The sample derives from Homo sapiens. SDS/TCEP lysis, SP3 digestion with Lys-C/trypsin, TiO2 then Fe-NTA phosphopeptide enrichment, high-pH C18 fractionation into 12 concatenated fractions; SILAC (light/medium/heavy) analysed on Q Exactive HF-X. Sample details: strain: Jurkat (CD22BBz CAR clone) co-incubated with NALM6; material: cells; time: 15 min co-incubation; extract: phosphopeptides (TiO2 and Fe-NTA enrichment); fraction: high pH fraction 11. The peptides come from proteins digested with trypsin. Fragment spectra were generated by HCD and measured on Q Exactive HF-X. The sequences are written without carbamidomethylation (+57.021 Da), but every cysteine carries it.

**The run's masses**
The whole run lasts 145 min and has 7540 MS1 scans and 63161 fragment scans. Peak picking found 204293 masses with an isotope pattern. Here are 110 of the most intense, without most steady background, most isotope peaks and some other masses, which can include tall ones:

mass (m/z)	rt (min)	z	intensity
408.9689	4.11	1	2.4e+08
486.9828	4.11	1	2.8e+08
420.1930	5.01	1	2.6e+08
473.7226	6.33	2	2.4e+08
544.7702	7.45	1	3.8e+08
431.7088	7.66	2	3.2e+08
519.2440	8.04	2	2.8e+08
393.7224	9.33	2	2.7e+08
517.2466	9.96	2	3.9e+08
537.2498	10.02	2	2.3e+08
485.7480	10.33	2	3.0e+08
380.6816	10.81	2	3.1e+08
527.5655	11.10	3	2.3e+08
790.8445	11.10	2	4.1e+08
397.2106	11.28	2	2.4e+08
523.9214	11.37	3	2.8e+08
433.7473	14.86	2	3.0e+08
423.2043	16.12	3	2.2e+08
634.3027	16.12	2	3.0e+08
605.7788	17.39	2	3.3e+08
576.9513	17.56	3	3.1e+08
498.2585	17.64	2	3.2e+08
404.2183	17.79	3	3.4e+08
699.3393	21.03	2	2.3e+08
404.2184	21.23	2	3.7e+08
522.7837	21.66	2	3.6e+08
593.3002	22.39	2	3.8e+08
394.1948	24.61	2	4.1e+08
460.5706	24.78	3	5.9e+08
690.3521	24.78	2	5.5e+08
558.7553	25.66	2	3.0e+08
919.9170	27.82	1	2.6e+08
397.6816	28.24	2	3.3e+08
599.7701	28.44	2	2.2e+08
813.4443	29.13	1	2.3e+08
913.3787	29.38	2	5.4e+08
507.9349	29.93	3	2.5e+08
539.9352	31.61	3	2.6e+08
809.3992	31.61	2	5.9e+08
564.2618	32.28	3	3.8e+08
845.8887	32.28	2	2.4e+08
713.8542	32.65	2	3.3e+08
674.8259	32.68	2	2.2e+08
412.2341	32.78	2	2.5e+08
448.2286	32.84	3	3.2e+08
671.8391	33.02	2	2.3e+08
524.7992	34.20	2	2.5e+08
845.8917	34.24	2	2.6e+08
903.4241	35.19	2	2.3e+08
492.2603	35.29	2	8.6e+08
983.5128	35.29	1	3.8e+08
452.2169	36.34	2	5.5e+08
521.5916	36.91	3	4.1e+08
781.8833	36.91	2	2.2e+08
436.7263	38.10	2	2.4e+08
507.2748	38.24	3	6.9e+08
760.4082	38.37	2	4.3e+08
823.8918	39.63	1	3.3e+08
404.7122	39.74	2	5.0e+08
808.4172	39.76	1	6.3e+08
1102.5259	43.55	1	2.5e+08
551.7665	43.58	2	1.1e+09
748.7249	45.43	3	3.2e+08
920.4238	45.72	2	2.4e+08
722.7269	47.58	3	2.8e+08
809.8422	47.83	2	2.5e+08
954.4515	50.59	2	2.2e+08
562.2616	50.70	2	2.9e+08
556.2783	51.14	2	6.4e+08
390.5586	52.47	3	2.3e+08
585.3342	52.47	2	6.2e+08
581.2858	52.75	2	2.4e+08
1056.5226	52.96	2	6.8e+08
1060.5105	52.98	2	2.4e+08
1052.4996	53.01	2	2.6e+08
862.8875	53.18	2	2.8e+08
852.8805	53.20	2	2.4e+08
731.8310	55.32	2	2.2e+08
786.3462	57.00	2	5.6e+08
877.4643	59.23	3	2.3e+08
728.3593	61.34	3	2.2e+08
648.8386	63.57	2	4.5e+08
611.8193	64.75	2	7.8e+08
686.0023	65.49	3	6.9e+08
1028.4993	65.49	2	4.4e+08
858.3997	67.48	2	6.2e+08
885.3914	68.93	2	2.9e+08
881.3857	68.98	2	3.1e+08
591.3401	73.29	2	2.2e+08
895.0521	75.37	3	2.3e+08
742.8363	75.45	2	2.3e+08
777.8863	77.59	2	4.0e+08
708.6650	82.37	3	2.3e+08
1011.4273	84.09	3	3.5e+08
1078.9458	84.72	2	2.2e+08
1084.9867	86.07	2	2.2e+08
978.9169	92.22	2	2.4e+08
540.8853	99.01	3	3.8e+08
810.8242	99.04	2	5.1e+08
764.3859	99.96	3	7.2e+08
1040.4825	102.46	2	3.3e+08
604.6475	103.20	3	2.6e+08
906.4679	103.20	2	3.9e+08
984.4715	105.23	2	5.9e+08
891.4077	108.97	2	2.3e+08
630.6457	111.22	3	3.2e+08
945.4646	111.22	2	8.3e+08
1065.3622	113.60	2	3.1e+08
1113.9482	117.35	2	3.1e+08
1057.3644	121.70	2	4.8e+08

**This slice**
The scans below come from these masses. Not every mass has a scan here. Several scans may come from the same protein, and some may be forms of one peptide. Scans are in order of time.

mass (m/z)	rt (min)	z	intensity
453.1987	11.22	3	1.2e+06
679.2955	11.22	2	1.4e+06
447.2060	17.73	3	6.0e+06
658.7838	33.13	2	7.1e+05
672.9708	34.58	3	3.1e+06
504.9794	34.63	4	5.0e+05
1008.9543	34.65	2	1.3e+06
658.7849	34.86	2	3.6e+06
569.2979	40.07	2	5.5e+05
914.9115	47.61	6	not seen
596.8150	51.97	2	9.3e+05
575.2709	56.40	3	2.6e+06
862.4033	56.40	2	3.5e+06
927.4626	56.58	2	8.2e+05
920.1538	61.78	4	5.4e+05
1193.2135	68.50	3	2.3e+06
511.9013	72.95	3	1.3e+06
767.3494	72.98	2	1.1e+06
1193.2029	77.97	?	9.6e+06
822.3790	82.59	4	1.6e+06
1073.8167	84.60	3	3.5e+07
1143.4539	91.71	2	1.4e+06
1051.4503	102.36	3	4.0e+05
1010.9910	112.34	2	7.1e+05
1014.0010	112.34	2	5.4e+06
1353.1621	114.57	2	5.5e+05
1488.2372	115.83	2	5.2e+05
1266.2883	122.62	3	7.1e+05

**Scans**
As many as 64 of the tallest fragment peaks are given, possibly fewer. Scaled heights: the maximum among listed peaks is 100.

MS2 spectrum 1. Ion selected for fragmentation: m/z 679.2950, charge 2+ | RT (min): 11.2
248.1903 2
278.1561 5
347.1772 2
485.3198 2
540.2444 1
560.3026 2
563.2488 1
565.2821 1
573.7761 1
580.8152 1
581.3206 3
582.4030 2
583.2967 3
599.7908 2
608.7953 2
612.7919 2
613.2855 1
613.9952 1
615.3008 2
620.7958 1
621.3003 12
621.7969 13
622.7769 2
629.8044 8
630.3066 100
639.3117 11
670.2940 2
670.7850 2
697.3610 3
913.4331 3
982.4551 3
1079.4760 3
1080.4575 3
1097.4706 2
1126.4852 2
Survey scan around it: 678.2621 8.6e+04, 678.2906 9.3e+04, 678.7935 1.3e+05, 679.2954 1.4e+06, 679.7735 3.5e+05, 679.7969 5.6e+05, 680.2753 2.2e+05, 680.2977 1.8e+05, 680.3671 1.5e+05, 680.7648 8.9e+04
Peptide matches:
#1 R[Label:13C(6)]DS[Phospho]SEHGAGGHR[Label:13C(6)] (90%)
Explained peaks: 560.3026: y6; 697.3610: y7; 913.4331: y9; 278.1561: b2; 982.4551: y10-H3PO4; 1097.4706: y11-H3PO4; 347.1772: b3-H3PO4; 563.2488: b5-H3PO4; 1079.4760: b11-H3PO4; 540.2444: b11-H3PO4^2+; 630.3066: precursor-H3PO4^2+; 670.2940: precursor-H2O^2+; 670.7850: precursor-NH3^2+

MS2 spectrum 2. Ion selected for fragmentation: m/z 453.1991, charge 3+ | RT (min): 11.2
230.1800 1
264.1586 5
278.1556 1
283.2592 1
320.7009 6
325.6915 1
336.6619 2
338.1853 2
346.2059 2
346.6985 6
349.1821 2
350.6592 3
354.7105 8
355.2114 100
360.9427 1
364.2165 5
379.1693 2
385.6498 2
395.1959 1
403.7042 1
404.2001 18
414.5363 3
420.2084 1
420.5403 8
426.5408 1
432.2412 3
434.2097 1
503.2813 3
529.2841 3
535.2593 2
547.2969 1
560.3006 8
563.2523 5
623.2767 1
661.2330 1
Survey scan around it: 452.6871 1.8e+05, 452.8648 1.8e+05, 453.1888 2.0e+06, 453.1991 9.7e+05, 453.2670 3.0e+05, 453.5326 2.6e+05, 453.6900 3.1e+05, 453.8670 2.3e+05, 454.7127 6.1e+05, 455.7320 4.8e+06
Peptide matches:
#1 R[Label:13C(6)]DS[Phospho]SEHGAGGHR[Label:13C(6)] (55%)
#2 R[Label:13C(6)]DSS[Phospho]EHGAGGHR[Label:13C(6)] (45%)
Explained peaks (best match): 432.2412: y4; 503.2813: y5; 560.3006: y6; 349.1821: y7^2+; 278.1556: b2; 661.2330: b5; 434.2097: b4-H3PO4; 563.2523: b5-H3PO4; 350.6592: b6-H3PO4^2+; 379.1693: b7-H3PO4^2+; 420.5403: precursor-H3PO4^3+

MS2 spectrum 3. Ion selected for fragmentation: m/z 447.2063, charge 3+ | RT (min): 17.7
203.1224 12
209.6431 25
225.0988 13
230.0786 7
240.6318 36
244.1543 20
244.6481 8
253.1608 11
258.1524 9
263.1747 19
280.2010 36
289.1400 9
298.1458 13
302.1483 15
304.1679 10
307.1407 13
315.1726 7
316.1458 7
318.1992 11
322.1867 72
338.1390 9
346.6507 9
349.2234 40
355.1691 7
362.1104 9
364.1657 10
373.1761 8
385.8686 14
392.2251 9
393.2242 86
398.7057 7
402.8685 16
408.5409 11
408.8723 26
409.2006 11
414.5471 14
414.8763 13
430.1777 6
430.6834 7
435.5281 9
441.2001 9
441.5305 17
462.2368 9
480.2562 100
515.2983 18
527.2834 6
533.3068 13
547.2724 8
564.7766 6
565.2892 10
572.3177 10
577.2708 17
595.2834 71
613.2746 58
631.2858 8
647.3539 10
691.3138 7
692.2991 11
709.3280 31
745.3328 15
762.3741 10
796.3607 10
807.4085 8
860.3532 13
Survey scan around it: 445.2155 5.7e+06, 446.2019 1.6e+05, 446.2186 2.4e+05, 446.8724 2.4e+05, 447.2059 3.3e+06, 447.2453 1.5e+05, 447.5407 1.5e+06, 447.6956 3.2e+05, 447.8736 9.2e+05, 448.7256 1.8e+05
Peptide matches: unidentified

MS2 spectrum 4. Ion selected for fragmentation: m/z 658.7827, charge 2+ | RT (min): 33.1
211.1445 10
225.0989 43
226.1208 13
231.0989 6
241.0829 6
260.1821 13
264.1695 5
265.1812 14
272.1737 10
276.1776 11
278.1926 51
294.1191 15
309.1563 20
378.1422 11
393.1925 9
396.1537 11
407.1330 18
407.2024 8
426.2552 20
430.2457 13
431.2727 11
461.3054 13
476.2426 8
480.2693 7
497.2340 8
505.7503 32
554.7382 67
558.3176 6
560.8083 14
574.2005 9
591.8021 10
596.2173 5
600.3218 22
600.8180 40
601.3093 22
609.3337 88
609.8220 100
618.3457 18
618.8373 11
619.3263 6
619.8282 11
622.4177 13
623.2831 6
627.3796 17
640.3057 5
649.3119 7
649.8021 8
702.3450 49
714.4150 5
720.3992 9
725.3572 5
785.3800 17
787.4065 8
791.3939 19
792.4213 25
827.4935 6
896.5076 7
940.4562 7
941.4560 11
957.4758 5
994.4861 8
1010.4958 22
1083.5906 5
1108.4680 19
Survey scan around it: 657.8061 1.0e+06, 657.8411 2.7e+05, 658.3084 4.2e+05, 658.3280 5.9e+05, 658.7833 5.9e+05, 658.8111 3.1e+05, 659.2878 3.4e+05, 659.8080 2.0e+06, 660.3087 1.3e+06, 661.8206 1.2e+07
Peptide matches:
#1 SHS[Phospho]LSPS[Phospho]PVNK[Label:2H(4)] (55%)
#2 SHS[Phospho]LS[Phospho]PSPVNK[Label:2H(4)] (30%)
#3 anything else (15%)
Explained peaks (best match): 265.1812: y2; 461.3054: y4; 725.3572: y6; 225.0989: b2; 627.3796: y6-H3PO4; 714.4150: y7-H3PO4; 827.4935: y8-H3PO4; 994.4861: y9-H3PO4; 294.1191: b3-H3PO4; 407.2024: b4-H3PO4; 574.2005: b5-H2O

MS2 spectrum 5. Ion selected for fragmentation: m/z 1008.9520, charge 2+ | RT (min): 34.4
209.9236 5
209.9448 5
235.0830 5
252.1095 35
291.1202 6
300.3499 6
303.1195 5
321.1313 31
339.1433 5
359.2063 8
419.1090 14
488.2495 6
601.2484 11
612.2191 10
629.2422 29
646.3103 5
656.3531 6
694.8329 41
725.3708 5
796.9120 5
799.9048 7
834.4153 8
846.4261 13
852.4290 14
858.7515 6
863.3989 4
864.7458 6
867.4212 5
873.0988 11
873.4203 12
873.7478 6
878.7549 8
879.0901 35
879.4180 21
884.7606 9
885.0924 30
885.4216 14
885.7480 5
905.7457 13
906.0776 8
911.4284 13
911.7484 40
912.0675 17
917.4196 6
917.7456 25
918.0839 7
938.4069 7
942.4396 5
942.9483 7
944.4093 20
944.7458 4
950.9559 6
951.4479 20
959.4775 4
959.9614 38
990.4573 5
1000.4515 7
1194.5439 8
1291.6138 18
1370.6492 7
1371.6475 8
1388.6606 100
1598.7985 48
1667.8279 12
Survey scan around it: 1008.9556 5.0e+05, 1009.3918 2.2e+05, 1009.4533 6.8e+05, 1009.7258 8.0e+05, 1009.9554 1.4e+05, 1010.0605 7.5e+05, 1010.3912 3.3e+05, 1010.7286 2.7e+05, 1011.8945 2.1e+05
Peptide matches:
#1 NHS[Phospho]PLPPPQTNHEEPSR (90%)
Explained peaks: 359.2063: y3; 488.2495: y4; 1194.5439: y10; 1291.6138: y11; 646.3103: y11^2+; 1388.6606: y12; 694.8329: y12^2+; 1598.7985: y14; 799.9048: y14^2+; 252.1095: b2; 419.1090: b3; 629.2422: b5; 1370.6492: y12-H2O; 1371.6475: y12-NH3; 1667.8279: y15-H3PO4; 834.4153: y15-H3PO4^2+; 235.0830: b2-NH3; 321.1313: b3-H3PO4; 612.2191: b5-NH3; 725.3708: b7-H3PO4; 601.2484: a5; 959.9614: precursor-H3PO4^2+; 1000.4515: precursor-NH3^2+

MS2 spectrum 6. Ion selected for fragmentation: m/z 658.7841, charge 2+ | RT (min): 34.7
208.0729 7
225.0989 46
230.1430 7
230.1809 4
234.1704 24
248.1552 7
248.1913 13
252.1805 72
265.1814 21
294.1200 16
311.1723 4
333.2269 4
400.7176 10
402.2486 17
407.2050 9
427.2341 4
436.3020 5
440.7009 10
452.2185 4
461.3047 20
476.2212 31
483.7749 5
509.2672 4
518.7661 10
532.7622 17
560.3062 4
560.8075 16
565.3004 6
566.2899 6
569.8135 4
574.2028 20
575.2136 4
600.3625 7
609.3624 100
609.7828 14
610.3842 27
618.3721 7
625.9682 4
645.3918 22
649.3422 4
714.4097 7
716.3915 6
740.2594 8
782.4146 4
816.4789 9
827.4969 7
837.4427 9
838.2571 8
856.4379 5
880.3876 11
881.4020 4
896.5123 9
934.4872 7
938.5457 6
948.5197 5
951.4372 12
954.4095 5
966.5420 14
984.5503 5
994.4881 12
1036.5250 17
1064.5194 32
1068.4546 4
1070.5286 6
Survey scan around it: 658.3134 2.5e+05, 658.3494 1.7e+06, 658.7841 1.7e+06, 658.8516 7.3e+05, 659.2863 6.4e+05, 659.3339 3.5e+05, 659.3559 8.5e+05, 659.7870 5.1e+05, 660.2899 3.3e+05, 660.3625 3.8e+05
Peptide matches:
#1 SHS[Phospho]LS[Phospho]PSPVNK[Label:2H(4)] (99%)
Explained peaks: 265.1814: y2; 461.3047: y4; 645.3918: y6; 225.0989: b2; 248.1552: y2-NH3; 714.4097: y7-H3PO4; 827.4969: y8-H3PO4; 994.4881: y9-H3PO4; 294.1200: b3-H3PO4; 407.2050: b4-H3PO4; 574.2028: b5-H3PO4; 838.2571: b7-H2O; 954.4095: b9-H3PO4; 1068.4546: b10-H3PO4; 575.2136: b10-NH3^2+; 609.7828: precursor-H3PO4^2+; 311.1723: int. PVN

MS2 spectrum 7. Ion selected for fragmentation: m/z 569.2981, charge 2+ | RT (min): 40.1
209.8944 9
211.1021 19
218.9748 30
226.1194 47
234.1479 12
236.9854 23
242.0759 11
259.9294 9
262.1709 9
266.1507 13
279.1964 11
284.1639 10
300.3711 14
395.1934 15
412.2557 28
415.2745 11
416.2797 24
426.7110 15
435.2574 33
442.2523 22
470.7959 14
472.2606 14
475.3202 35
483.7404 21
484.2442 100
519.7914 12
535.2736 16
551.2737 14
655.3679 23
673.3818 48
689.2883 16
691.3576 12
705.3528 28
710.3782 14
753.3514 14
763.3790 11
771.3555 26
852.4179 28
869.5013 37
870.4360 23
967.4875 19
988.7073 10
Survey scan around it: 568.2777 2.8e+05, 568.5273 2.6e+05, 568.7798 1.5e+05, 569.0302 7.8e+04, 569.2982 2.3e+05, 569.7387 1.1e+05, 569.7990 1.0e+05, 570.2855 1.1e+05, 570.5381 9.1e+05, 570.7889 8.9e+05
Peptide matches:
#1 AVPVES[Phospho]PVQK[Label:2H(4)] (99%)
Explained peaks: 279.1964: y2; 475.3202: y4; 771.3555: y6; 870.4360: y7; 967.4875: y8; 484.2442: y8^2+; 262.1709: y2-NH3; 673.3818: y6-H3PO4; 753.3514: y6-H2O; 852.4179: y7-H2O; 426.7110: y7-H2O^2+; 869.5013: y8-H3PO4; 435.2574: y8-H3PO4^2+; 689.2883: int. PVES[Phospho]PV

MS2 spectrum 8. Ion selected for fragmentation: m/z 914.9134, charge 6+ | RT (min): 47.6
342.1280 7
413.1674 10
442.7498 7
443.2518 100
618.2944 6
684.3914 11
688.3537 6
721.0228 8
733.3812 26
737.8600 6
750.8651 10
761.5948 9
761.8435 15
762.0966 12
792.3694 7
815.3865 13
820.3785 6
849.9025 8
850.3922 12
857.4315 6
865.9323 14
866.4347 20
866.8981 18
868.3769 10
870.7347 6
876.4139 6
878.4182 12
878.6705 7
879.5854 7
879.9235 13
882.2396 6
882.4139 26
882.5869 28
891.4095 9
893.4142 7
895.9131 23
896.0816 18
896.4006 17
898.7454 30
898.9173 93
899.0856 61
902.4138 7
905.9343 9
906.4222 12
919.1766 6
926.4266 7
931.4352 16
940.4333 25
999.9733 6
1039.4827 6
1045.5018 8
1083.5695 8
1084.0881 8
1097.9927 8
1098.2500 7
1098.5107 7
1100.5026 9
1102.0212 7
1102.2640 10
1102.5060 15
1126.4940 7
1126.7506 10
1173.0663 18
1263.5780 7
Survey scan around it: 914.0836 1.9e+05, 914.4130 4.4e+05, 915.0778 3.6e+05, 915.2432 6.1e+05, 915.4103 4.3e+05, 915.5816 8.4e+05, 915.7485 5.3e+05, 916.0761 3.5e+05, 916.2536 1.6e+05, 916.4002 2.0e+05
Peptide matches: no peptide assigned

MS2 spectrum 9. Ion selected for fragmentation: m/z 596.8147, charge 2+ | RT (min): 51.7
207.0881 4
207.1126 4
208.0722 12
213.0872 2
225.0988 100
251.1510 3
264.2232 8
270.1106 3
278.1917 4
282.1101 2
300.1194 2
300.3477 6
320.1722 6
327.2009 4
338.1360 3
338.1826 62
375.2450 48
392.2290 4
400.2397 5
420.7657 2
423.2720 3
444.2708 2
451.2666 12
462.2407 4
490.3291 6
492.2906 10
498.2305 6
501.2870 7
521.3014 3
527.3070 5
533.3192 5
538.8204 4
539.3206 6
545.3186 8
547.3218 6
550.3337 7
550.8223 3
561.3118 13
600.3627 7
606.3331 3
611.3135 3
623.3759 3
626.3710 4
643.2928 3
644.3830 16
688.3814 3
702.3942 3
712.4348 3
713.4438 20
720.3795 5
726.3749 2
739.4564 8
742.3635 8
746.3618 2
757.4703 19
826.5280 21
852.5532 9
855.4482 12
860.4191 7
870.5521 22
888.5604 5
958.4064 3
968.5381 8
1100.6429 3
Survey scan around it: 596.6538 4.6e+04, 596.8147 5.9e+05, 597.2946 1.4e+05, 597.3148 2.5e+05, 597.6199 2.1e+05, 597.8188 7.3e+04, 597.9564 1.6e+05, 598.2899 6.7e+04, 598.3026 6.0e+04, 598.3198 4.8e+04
Peptide matches:
#1 SHLIVTS[Phospho]PPR[Label:13C(6)] (90%)
#2 SHLIVT[Phospho]SPPR[Label:13C(6)] (5%)
Explained peaks (best match): 278.1917: y2; 375.2450: y3; 643.2928: y5; 742.3635: y6; 855.4482: y7; 968.5381: y8; 225.0988: b2; 338.1826: b3; 451.2666: b4; 550.3337: b5; 444.2708: y4-H3PO4; 545.3186: y5-H3PO4; 644.3830: y6-H3PO4; 757.4703: y7-H3PO4; 870.5521: y8-H3PO4; 207.0881: b2-H2O; 320.1722: b3-H2O; 423.2720: a4; 251.1510: int. HL

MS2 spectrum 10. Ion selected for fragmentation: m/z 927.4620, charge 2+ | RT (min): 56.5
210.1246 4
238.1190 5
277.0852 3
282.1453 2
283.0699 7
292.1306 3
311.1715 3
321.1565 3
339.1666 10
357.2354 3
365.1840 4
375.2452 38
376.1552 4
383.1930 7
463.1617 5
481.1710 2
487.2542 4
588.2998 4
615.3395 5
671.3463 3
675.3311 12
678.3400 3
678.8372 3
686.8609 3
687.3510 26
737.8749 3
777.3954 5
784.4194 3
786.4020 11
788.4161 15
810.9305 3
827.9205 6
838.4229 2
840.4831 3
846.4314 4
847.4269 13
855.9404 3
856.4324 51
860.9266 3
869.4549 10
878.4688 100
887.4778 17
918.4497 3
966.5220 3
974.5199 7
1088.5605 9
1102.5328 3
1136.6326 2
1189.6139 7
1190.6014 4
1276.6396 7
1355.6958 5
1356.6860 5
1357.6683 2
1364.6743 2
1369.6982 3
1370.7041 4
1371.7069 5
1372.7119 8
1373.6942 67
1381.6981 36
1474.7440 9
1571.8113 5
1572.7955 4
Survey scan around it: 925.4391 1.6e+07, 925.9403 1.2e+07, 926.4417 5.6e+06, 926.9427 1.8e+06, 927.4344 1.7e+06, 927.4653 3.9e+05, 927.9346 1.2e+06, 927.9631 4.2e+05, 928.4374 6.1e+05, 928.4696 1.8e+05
Peptide matches:
#1 YQYGGLNSGR[Label:13C(6)]PVT[Phospho]PPR[Label:13C(6)] (45%)
#2 anything else (55%)
Explained peaks: 375.2452: y3; 292.1306: b2; 1102.5328: b10; 357.2354: y3-H2O; 1381.6981: b13-H3PO4; 788.4161: b15-H3PO4^2+; 878.4688: precursor-H3PO4^2+; 918.4497: precursor-H2O^2+

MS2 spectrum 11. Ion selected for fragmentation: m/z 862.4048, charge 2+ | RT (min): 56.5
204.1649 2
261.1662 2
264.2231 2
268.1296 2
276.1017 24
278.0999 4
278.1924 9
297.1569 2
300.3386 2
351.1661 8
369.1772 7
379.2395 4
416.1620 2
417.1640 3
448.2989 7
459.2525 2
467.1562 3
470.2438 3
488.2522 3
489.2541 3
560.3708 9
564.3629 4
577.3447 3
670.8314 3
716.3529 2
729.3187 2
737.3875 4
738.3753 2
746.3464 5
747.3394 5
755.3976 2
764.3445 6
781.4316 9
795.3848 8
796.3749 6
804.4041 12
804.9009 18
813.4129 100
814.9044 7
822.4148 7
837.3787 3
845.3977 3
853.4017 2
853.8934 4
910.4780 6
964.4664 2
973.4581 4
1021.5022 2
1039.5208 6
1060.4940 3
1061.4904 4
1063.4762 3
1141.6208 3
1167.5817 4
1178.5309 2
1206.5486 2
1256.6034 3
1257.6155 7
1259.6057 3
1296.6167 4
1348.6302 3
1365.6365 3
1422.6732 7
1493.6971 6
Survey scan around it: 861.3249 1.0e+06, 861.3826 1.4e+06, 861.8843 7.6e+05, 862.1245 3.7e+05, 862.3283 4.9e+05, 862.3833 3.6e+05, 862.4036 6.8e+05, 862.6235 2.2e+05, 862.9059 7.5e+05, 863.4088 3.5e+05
Peptide matches:
#1 K[Label:2H(4)]AGS[Phospho]EQEEGFEGLPR[Label:13C(6)] (99%)
Explained peaks: 278.1924: y2; 448.2989: y4; 577.3447: y5; 781.4316: y7; 910.4780: y8; 1039.5208: y9; 1167.5817: y10; 1296.6167: y11; 204.1649: b2; 261.1662: y2-NH3; 1021.5022: y9-H2O; 1365.6365: y12-H3PO4; 1422.6732: y13-H3PO4; 1493.6971: y14-H3PO4; 459.2525: b5-H3PO4; 716.3529: b7-H3PO4; 845.3977: b8-H3PO4; 1178.5309: b11-H3PO4; 1348.6302: b13-H3PO4; 813.4129: precursor-H3PO4^2+; 853.4017: precursor-H2O^2+; 853.8934: precursor-NH3^2+

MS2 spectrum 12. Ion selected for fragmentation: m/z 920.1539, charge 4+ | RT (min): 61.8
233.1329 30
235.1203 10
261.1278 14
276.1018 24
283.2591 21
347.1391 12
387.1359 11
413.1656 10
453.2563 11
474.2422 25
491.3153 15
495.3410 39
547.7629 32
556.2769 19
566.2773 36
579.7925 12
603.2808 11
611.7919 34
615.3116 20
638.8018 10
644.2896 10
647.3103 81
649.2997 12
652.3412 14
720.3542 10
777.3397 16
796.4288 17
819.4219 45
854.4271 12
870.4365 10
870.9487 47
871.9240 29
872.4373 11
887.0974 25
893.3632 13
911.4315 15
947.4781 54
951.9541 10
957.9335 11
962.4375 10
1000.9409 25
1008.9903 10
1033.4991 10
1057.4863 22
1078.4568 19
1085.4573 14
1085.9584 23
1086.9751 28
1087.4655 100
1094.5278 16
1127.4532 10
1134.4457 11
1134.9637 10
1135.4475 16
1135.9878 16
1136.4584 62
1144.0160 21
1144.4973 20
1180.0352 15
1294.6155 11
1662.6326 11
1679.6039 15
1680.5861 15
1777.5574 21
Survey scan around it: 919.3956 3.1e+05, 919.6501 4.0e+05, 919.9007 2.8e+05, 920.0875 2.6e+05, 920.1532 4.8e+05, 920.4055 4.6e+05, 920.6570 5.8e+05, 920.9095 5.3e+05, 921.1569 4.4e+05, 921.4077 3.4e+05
Peptide matches: no reliable match

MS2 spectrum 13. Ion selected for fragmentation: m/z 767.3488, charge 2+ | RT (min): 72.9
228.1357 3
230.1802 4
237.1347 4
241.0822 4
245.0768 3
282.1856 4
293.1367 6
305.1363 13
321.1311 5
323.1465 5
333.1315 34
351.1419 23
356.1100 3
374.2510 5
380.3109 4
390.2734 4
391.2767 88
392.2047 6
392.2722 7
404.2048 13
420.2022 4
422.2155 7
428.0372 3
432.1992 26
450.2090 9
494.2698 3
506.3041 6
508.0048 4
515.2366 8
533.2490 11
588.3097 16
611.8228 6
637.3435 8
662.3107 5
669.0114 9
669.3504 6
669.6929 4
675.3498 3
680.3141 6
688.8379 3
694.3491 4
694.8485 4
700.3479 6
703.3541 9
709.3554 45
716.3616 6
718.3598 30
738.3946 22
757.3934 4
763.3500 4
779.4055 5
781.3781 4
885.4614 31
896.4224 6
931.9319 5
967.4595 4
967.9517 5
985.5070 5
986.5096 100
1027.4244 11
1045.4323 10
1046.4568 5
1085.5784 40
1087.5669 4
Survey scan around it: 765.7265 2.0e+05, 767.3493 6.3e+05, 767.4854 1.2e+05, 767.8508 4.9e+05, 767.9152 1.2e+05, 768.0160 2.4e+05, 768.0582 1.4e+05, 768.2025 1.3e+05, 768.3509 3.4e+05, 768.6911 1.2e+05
Peptide matches:
#1 S[Phospho]SGHVTFTMDPIR[Label:13C(6)] (85%)
#2 SS[Phospho]GHVTFTMDPIR[Label:13C(6)] (10%)
Explained peaks (best match): 391.2767: y3; 506.3041: y4; 637.3435: y5; 738.3946: y6; 885.4614: y7; 986.5096: y8; 1085.5784: y9; 611.8228: y10^2+; 374.2510: y3-NH3; 351.1419: b4-H3PO4; 450.2090: b5-H3PO4; 718.3598: precursor-H3PO4^2+; 237.1347: int. HV

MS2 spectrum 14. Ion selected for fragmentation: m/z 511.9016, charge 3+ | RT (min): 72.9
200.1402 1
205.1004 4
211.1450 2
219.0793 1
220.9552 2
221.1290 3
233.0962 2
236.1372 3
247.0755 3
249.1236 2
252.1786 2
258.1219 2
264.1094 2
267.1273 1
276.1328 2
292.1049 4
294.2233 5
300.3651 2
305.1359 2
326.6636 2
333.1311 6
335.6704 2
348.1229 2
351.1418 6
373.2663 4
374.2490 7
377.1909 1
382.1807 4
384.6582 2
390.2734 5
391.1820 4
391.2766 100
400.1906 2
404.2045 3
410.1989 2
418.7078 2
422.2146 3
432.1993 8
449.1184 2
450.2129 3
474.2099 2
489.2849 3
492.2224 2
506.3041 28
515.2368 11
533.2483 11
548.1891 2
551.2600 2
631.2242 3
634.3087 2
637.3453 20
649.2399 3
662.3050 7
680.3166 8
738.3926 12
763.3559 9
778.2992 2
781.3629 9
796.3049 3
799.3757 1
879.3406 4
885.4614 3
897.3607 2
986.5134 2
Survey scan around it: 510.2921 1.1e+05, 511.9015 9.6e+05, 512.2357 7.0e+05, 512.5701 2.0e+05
The same neutral mass as scan 13, at another charge and at about the same time. A modification may sit on another residue here, which would move the fragments between the two sites. The peaks in common include that scan's y3, y4, y5, y6, y7 and y8.
Peptide matches:
#1 SS[Phospho]GHVTFTMDPIR[Label:13C(6)] (55%)
#2 S[Phospho]SGHVTFTMDPIR[Label:13C(6)] (45%)
Explained peaks (best match): 294.2233: y2; 391.2766: y3; 506.3041: y4; 637.3453: y5; 738.3926: y6; 885.4614: y7; 986.5134: y8; 449.1184: b4; 548.1891: b5; 649.2399: b6; 796.3049: b7; 897.3607: b8; 373.2663: y3-H2O; 374.2490: y3-NH3; 351.1418: b4-H3PO4; 450.2129: b5-H3PO4; 551.2600: b6-H3PO4; 631.2242: b6-H2O; 276.1328: b6-H3PO4^2+; 778.2992: b7-H2O; 799.3757: b8-H3PO4; 879.3406: b8-H2O; 400.1906: b8-H3PO4^2+; 205.1004: int. TM-CO; 211.1450: int. PI; 219.0793: int. MD-CO; 221.1290: int. TF-CO; 233.0962: int. TM; 247.0755: int. MD; 249.1236: int. TF; 348.1229: int. TMD

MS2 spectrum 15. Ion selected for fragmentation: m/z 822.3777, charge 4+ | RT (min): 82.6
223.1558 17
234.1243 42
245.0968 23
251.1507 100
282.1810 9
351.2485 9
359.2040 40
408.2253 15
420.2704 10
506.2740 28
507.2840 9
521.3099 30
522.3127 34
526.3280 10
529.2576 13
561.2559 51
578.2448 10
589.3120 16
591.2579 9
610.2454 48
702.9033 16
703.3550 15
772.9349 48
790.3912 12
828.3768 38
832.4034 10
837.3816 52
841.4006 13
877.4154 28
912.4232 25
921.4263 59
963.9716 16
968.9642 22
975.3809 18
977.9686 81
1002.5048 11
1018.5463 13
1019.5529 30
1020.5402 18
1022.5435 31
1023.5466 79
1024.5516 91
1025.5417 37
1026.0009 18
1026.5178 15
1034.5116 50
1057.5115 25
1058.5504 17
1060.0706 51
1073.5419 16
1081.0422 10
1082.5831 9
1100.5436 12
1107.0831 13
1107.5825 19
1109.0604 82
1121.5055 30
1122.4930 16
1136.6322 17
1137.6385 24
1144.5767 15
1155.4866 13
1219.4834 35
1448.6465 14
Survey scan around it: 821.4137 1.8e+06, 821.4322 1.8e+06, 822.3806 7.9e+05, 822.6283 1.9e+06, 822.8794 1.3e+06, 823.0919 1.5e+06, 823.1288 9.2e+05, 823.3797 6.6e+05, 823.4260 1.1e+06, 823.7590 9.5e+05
Peptide matches:
#1 ENDEDDVHQRPLPQPALLPM[Oxidation]SSNT[Phospho]FPSR (85%)
#2 anything else (15%)
Explained peaks: 359.2040: y3; 506.2740: y4; 1219.4834: y10; 610.2454: y10^2+; 1448.6465: b12; 837.3816: b14^2+; 921.4263: b16^2+; 977.9686: b17^2+; 1034.5116: b18^2+; 589.3120: y5-H3PO4; 703.3550: y6-H3PO4; 790.3912: y7-H3PO4; 877.4154: y8-H3PO4; 1121.5055: y10-H3PO4; 1155.4866: y10-CH4SO; 561.2559: y10-H3PO4^2+; 578.2448: y10-CH4SO^2+; 828.3768: b14-H2O^2+; 912.4232: b16-H2O^2+; 968.9642: b17-H2O^2+; 1026.0009: b18-NH3^2+; 282.1810: int. PAL

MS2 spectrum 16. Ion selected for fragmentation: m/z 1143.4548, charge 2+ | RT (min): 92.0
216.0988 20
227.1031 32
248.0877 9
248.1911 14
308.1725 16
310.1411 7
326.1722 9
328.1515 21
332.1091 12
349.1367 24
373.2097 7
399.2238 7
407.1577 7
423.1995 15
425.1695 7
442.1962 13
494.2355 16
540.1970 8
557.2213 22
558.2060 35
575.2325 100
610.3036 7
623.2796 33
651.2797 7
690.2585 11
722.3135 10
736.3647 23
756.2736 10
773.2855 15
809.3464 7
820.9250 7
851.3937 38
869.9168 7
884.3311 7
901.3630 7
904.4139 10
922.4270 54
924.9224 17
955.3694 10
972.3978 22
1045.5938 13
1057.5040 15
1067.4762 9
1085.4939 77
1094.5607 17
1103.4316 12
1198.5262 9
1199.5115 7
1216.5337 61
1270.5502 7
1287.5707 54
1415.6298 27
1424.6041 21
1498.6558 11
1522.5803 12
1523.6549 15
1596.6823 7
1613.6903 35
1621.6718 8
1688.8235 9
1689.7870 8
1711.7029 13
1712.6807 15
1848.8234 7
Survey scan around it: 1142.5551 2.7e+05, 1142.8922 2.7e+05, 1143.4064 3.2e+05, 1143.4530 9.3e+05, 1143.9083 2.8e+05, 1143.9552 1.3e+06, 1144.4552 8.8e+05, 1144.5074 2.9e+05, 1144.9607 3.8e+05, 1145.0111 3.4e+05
Peptide matches:
#1 GHLDAELDAYMAQT[Phospho]DPETND (99%)
Explained peaks: 248.0877: y2; 349.1367: y3; 575.2325: y5; 690.2585: y6; 308.1725: b3; 423.1995: b4; 494.2355: b5; 623.2796: b6; 736.3647: b7; 851.3937: b8; 922.4270: b9; 1085.4939: b10; 1216.5337: b11; 1287.5707: b12; 1415.6298: b13; 332.1091: y3-NH3; 557.2213: y5-H2O; 558.2060: y5-NH3; 901.3630: y8-H3PO4; 972.3978: y9-H3PO4; 1103.4316: y10-H3PO4; 904.4139: b9-H2O; 1067.4762: b10-H2O; 1198.5262: b11-H2O; 1498.6558: b14-H3PO4; 1613.6903: b15-H3PO4; 1057.5040: a10; 216.0988: int. TN; 227.1031: int. PE; 310.1411: int. PET-H2O; 328.1515: int. PET; 442.1962: int. PETN

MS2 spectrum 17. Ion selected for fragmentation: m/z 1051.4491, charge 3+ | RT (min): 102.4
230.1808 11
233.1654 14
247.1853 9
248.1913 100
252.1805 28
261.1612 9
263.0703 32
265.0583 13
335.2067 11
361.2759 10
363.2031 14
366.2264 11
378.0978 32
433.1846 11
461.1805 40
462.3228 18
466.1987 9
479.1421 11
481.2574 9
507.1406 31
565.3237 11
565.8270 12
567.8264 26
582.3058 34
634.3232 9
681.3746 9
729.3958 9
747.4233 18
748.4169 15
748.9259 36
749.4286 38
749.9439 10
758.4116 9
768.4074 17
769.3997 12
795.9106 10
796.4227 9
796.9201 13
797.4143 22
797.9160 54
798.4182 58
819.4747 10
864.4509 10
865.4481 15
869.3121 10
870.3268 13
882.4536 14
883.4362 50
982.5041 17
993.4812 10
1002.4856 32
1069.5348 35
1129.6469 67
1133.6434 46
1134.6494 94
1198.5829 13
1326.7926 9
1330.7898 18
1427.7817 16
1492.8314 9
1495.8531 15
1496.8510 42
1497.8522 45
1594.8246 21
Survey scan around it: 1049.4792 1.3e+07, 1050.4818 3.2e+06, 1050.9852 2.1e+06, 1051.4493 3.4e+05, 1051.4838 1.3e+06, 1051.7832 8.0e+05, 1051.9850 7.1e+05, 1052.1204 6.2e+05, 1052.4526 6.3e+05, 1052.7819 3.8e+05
Peptide matches:
#1 LFSGTQIS[Phospho]TIAESEDS[Phospho]QESVDSVTDSQK[Label:2H(4)] (20%)
#2 LFSGTQIS[Phospho]TIAES[Phospho]EDSQESVDSVTDSQK[Label:2H(4)] (20%)
#3 LFSGTQIS[Phospho]T[Phospho]IAESEDSQESVDSVTDSQK[Label:2H(4)] (10%)
#4 LFSGTQISTIAES[Phospho]EDS[Phospho]QESVDSVTDSQK[Label:2H(4)] (10%)
#5 anything else (40%)
Explained peaks (best match): 366.2264: y3; 481.2574: y4; 582.3058: y5; 681.3746: y6; 768.4074: y7; 883.4362: y8; 982.5041: y9; 1069.5348: y10; 1198.5829: y11; 261.1612: b2; 634.3232: b6; 729.3958: b7-H2O; 233.1654: a2

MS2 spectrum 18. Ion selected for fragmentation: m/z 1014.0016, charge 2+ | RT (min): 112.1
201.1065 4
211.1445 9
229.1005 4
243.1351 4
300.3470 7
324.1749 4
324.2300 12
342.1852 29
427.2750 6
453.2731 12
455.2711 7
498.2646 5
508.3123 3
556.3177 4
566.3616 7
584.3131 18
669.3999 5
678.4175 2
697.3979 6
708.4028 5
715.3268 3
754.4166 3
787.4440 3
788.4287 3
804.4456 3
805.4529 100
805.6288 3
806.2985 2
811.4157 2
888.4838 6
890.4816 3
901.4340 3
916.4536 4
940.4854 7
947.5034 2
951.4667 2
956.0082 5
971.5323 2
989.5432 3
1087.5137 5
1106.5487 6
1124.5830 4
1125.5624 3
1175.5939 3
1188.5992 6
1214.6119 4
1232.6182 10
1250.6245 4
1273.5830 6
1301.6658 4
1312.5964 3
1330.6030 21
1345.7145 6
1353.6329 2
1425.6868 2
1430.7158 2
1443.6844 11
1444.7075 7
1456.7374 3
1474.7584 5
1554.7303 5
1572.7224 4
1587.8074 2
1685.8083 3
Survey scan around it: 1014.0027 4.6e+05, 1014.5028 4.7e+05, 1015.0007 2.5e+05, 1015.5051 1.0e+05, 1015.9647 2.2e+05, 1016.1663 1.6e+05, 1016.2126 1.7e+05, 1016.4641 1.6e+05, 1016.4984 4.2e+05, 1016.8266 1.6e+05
Peptide matches:
#1 MPLLELGGETT[Phospho]PPLSTER[Label:13C(6)] (95%)
Explained peaks: 498.2646: y4; 708.4028: y6; 805.4529: y7; 1087.5137: y9; 1273.5830: y11; 1330.6030: y12; 1443.6844: y13; 1572.7224: y14; 1685.8083: y15; 229.1005: b2; 342.1852: b3; 455.2711: b4; 584.3131: b5; 697.3979: b6; 754.4166: b7; 940.4854: b9; 787.4440: y7-H2O; 788.4287: y7-NH3; 888.4838: y8-H3PO4; 989.5432: y9-H3PO4; 1175.5939: y11-H3PO4; 1232.6182: y12-H3PO4; 1312.5964: y12-H2O; 1345.7145: y13-H3PO4; 1425.6868: y13-H2O; 1474.7584: y14-H3PO4; 1554.7303: y14-H2O; 324.1749: b3-H2O; 1124.5830: b11-H3PO4; 201.1065: a2; 427.2750: a4; 556.3177: a5; 669.3999: a6; 211.1445: int. PL; 243.1351: int. LE; 324.2300: int. PLL; 453.2731: int. PLLE

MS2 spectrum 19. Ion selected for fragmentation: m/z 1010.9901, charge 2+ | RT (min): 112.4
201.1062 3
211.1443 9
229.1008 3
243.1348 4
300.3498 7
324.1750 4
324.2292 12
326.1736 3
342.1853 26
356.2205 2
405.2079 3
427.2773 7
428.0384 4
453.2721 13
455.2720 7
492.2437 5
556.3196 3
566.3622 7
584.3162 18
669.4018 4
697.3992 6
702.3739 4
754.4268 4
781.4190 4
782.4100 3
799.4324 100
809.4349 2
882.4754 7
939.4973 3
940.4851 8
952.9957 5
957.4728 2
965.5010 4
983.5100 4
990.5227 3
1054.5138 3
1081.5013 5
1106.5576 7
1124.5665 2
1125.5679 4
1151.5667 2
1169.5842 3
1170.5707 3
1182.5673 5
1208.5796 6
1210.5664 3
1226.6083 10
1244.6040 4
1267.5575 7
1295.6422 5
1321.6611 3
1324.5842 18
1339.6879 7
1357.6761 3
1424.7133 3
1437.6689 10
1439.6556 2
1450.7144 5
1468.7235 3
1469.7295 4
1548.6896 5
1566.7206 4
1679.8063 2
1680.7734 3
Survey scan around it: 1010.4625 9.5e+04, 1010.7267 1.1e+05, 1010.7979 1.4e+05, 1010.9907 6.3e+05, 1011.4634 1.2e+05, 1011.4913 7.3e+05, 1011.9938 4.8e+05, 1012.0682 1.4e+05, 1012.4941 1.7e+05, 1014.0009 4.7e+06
Compared with scan 18, the neutral mass is about 6.02 Da lighter. The peaks in common include that scan's b2, b3, b4, b5, b6, b7 and b9. Shifted by that mass: that scan's y4 to 492.2437, y6 to 702.3739, y7 to 799.4324, y9 to 1081.5013, y11 to 1267.5575.
Peptide matches:
#1 MPLLELGGETT[Phospho]PPLSTER (95%)
Explained peaks: 405.2079: y3; 492.2437: y4; 702.3739: y6; 799.4324: y7; 1081.5013: y9; 1267.5575: y11; 1324.5842: y12; 1437.6689: y13; 1566.7206: y14; 1679.8063: y15; 229.1008: b2; 342.1853: b3; 455.2720: b4; 584.3162: b5; 697.3992: b6; 754.4268: b7; 940.4851: b9; 781.4190: y7-H2O; 782.4100: y7-NH3; 882.4754: y8-H3PO4; 983.5100: y9-H3PO4; 1169.5842: y11-H3PO4; 1226.6083: y12-H3PO4; 1339.6879: y13-H3PO4; 1468.7235: y14-H3PO4; 1548.6896: y14-H2O; 324.1750: b3-H2O; 1124.5665: b11-H3PO4; 201.1062: a2; 427.2773: a4; 556.3196: a5; 669.4018: a6; 211.1443: int. PL; 243.1348: int. LE; 324.2292: int. PLL; 356.2205: int. LLE; 453.2721: int. PLLE; 1469.7295: y14-H3PO4 13C

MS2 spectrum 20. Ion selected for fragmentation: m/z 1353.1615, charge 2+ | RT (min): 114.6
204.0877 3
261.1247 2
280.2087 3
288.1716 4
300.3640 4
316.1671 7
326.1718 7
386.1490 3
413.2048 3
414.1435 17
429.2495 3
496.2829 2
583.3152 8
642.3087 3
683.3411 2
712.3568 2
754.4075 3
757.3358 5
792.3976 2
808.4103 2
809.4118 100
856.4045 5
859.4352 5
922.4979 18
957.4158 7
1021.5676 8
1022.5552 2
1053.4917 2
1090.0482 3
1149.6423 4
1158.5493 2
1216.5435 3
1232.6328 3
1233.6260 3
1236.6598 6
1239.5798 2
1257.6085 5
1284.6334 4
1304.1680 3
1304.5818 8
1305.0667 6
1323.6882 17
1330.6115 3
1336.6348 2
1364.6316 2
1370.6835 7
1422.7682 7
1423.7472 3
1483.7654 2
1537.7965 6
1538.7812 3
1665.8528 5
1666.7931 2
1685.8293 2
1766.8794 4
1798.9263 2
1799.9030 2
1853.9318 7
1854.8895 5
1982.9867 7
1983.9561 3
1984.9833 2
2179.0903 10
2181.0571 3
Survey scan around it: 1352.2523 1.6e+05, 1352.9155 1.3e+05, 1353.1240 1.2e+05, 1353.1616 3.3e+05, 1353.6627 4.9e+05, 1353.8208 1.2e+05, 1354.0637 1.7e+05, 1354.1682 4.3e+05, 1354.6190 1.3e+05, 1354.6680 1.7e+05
Peptide matches:
#1 S[Phospho]FVLPVESTQDVSSQVIPESSEVR[Label:13C(6)] (99%)
Explained peaks: 280.2087: y2; 496.2829: y4; 583.3152: y5; 712.3568: y6; 809.4118: y7; 922.4979: y8; 1021.5676: y9; 1149.6423: y10; 1236.6598: y11; 1323.6882: y12; 1422.7682: y13; 1537.7965: y14; 1665.8528: y15; 1766.8794: y16; 1853.9318: y17; 1982.9867: y18; 2179.0903: y20; 1090.0482: y20^2+; 414.1435: b3; 792.3976: y7-NH3; 316.1671: b3-H3PO4; 429.2495: b4-H3PO4; 754.4075: b7-H3PO4; 1284.6334: b12-H3PO4; 1364.6316: b12-H2O; 1685.8293: b16-H3PO4; 1798.9263: b17-H3PO4; 386.1490: a3; 1304.1680: precursor-H3PO4^2+; 326.1718: int. PVE; 413.2048: int. PVES; 642.3087: int. PVESTQ

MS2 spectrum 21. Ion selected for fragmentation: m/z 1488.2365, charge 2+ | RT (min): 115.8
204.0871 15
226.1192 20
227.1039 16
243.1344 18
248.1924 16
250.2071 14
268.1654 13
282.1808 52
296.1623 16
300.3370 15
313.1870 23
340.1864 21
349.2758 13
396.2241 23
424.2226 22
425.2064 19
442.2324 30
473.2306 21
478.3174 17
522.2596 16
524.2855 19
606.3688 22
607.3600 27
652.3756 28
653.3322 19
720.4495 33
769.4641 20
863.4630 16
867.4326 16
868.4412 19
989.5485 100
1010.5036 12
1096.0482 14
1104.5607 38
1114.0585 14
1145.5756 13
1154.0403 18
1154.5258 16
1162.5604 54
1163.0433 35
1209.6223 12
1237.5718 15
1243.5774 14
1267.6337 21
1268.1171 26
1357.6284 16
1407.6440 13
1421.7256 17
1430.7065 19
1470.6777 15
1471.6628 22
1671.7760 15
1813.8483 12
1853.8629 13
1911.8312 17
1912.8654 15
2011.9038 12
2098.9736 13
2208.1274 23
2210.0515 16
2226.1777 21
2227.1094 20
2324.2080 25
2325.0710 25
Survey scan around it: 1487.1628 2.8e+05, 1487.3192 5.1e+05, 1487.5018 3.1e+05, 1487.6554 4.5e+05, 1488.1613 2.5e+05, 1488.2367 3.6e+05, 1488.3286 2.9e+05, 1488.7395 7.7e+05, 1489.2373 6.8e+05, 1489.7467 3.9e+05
Peptide matches:
#1 QALEPLPQGIQESLNNSS[Phospho]PGDLEEVVK[Label:2H(4)] (90%)
#2 QALEPLPQGIQESLNNS[Phospho]SPGDLEEVVK[Label:2H(4)] (10%)
Explained peaks (best match): 250.2071: y2; 349.2758: y3; 478.3174: y4; 607.3600: y5; 720.4495: y6; 989.5485: y9; 1243.5774: y11; 1357.6284: y12; 1471.6628: y13; 1671.7760: y15; 2098.9736: y19; 1162.5604: y21^2+; 1267.6337: y23^2+; 313.1870: b3; 442.2324: b4; 652.3756: b6; 1911.8312: y17-NH3; 2210.0515: y20-NH3; 1154.0403: y21-NH3^2+; 296.1623: b3-NH3; 424.2226: b4-H2O; 425.2064: b4-NH3; 522.2596: b5-NH3; 226.1192: int. PQ; 227.1039: int. EP; 243.1344: int. LE; 340.1864: int. LEP; 396.2241: int. LPQG; 524.2855: int. PQGIQ; 653.3322: int. PQGIQE

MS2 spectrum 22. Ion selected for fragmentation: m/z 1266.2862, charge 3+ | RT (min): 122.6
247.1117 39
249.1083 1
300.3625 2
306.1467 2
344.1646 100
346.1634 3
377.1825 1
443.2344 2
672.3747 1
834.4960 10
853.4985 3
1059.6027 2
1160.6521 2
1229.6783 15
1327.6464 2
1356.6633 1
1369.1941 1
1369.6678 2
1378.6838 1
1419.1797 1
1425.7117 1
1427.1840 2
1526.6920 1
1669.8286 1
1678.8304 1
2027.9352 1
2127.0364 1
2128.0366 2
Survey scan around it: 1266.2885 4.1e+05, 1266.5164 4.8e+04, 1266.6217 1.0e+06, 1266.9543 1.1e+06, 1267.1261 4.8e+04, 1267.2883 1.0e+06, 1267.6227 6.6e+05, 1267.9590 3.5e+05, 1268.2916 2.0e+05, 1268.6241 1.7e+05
Peptide matches:
#1 SAFAPVVR[Label:13C(6)]PQTS[Phospho]PPPTCTSTNGNSLQAISGMIVPPM (85%)
#2 anything else (15%)
Explained peaks: 247.1117: y2; 344.1646: y3; 443.2344: y4; 306.1467: b3; 377.1825: b4; 672.3747: b7; 834.4960: b8; 1059.6027: b10; 1160.6521: b11; 1327.6464: b12; 1427.1840: b27^2+; 1229.6783: b12-H3PO4

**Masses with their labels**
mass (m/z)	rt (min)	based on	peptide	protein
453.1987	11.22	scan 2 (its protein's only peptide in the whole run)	R[Label:13C(6)]DS[Phospho]SEHGAGGHR[Label:13C(6)] (site uncertain)	DVL2 (rests on one peptide)
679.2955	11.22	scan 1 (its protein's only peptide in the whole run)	R[Label:13C(6)]DS[Phospho]SEHGAGGHR[Label:13C(6)]	DVL2 (rests on one peptide)
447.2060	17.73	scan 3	no label	-
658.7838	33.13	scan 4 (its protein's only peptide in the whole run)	SHS[Phospho]LSPS[Phospho]PVNK[Label:2H(4)] (site uncertain)	CEP95 (rests on one peptide)
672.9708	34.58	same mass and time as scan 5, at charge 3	NHS[Phospho]PLPPPQTNHEEPSR	LCP2
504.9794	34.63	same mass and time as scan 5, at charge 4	NHS[Phospho]PLPPPQTNHEEPSR	LCP2
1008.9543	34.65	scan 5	NHS[Phospho]PLPPPQTNHEEPSR	LCP2
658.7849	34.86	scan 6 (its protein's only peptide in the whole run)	SHS[Phospho]LS[Phospho]PSPVNK[Label:2H(4)]	CEP95 (rests on one peptide)
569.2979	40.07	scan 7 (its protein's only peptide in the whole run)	AVPVES[Phospho]PVQK[Label:2H(4)]	SLC35B2 (rests on one peptide)
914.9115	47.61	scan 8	no label	-
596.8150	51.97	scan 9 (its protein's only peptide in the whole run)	SHLIVTS[Phospho]PPR[Label:13C(6)] (site uncertain)	ZNF395 (rests on one peptide)
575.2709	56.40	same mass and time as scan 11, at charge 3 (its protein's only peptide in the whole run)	K[Label:2H(4)]AGS[Phospho]EQEEGFEGLPR[Label:13C(6)]	TRPM2 (rests on one peptide)
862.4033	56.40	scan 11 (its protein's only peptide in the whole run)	K[Label:2H(4)]AGS[Phospho]EQEEGFEGLPR[Label:13C(6)]	TRPM2 (rests on one peptide)
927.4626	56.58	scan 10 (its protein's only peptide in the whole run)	YQYGGLNSGR[Label:13C(6)]PVT[Phospho]PPR[Label:13C(6)] (only a guess)	PPP1CB, if the peptide is right (rests on one peptide)
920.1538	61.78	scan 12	no label	-
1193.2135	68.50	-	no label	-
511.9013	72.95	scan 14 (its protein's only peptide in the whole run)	SS[Phospho]GHVTFTMDPIR[Label:13C(6)] (site uncertain)	TRPM2 (rests on one peptide)
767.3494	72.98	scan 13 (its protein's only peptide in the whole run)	S[Phospho]SGHVTFTMDPIR[Label:13C(6)] (site uncertain)	TRPM2 (rests on one peptide)
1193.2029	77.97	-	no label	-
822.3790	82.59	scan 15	ENDEDDVHQRPLPQPALLPM[Oxidation]SSNT[Phospho]FPSR	LCP2
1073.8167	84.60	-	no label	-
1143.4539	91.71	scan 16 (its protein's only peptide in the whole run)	GHLDAELDAYMAQT[Phospho]DPETND	CHTOP (rests on one peptide)
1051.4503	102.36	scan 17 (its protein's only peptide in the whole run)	LFSGTQIS[Phospho]TIAESEDS[Phospho]QESVDSVTDSQK[Label:2H(4)] (only a guess)	CREB1 (or a close relative), if the peptide is right (rests on one peptide)
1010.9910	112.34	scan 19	MPLLELGGETT[Phospho]PPLSTER	CRYBG1
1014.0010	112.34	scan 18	MPLLELGGETT[Phospho]PPLSTER[Label:13C(6)]	CRYBG1
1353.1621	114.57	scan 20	S[Phospho]FVLPVESTQDVSSQVIPESSEVR[Label:13C(6)]	CRYBG1
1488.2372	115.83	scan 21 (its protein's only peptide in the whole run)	QALEPLPQGIQESLNNSS[Phospho]PGDLEEVVK[Label:2H(4)] (site uncertain)	YY1AP1 (rests on one peptide)
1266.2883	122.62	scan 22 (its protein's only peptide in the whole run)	SAFAPVVR[Label:13C(6)]PQTS[Phospho]PPPTCTSTNGNSLQAISGMIVPPM	EBF1 (rests on one peptide)

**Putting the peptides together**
- Scans 5 and 15: 2 peptides of Lymphocyte cytosolic protein 2 (LCP2, Q13094). These scans cover residues 205-221 and 318-345 of its 533 residues.
- Scans 11, 13 and 14: 2 peptides of Transient receptor potential cation channel subfamily M member 2 (TRPM2, O94759). These scans cover residues 8-22 and 611-623 of its 1503 residues.
- Scans 18, 19 and 20: 2 peptides of Beta/gamma crystallin domain-containing protein 1 (CRYBG1, Q9Y4K1). These scans cover residues 923-940 and 959-982 of its 2131 residues.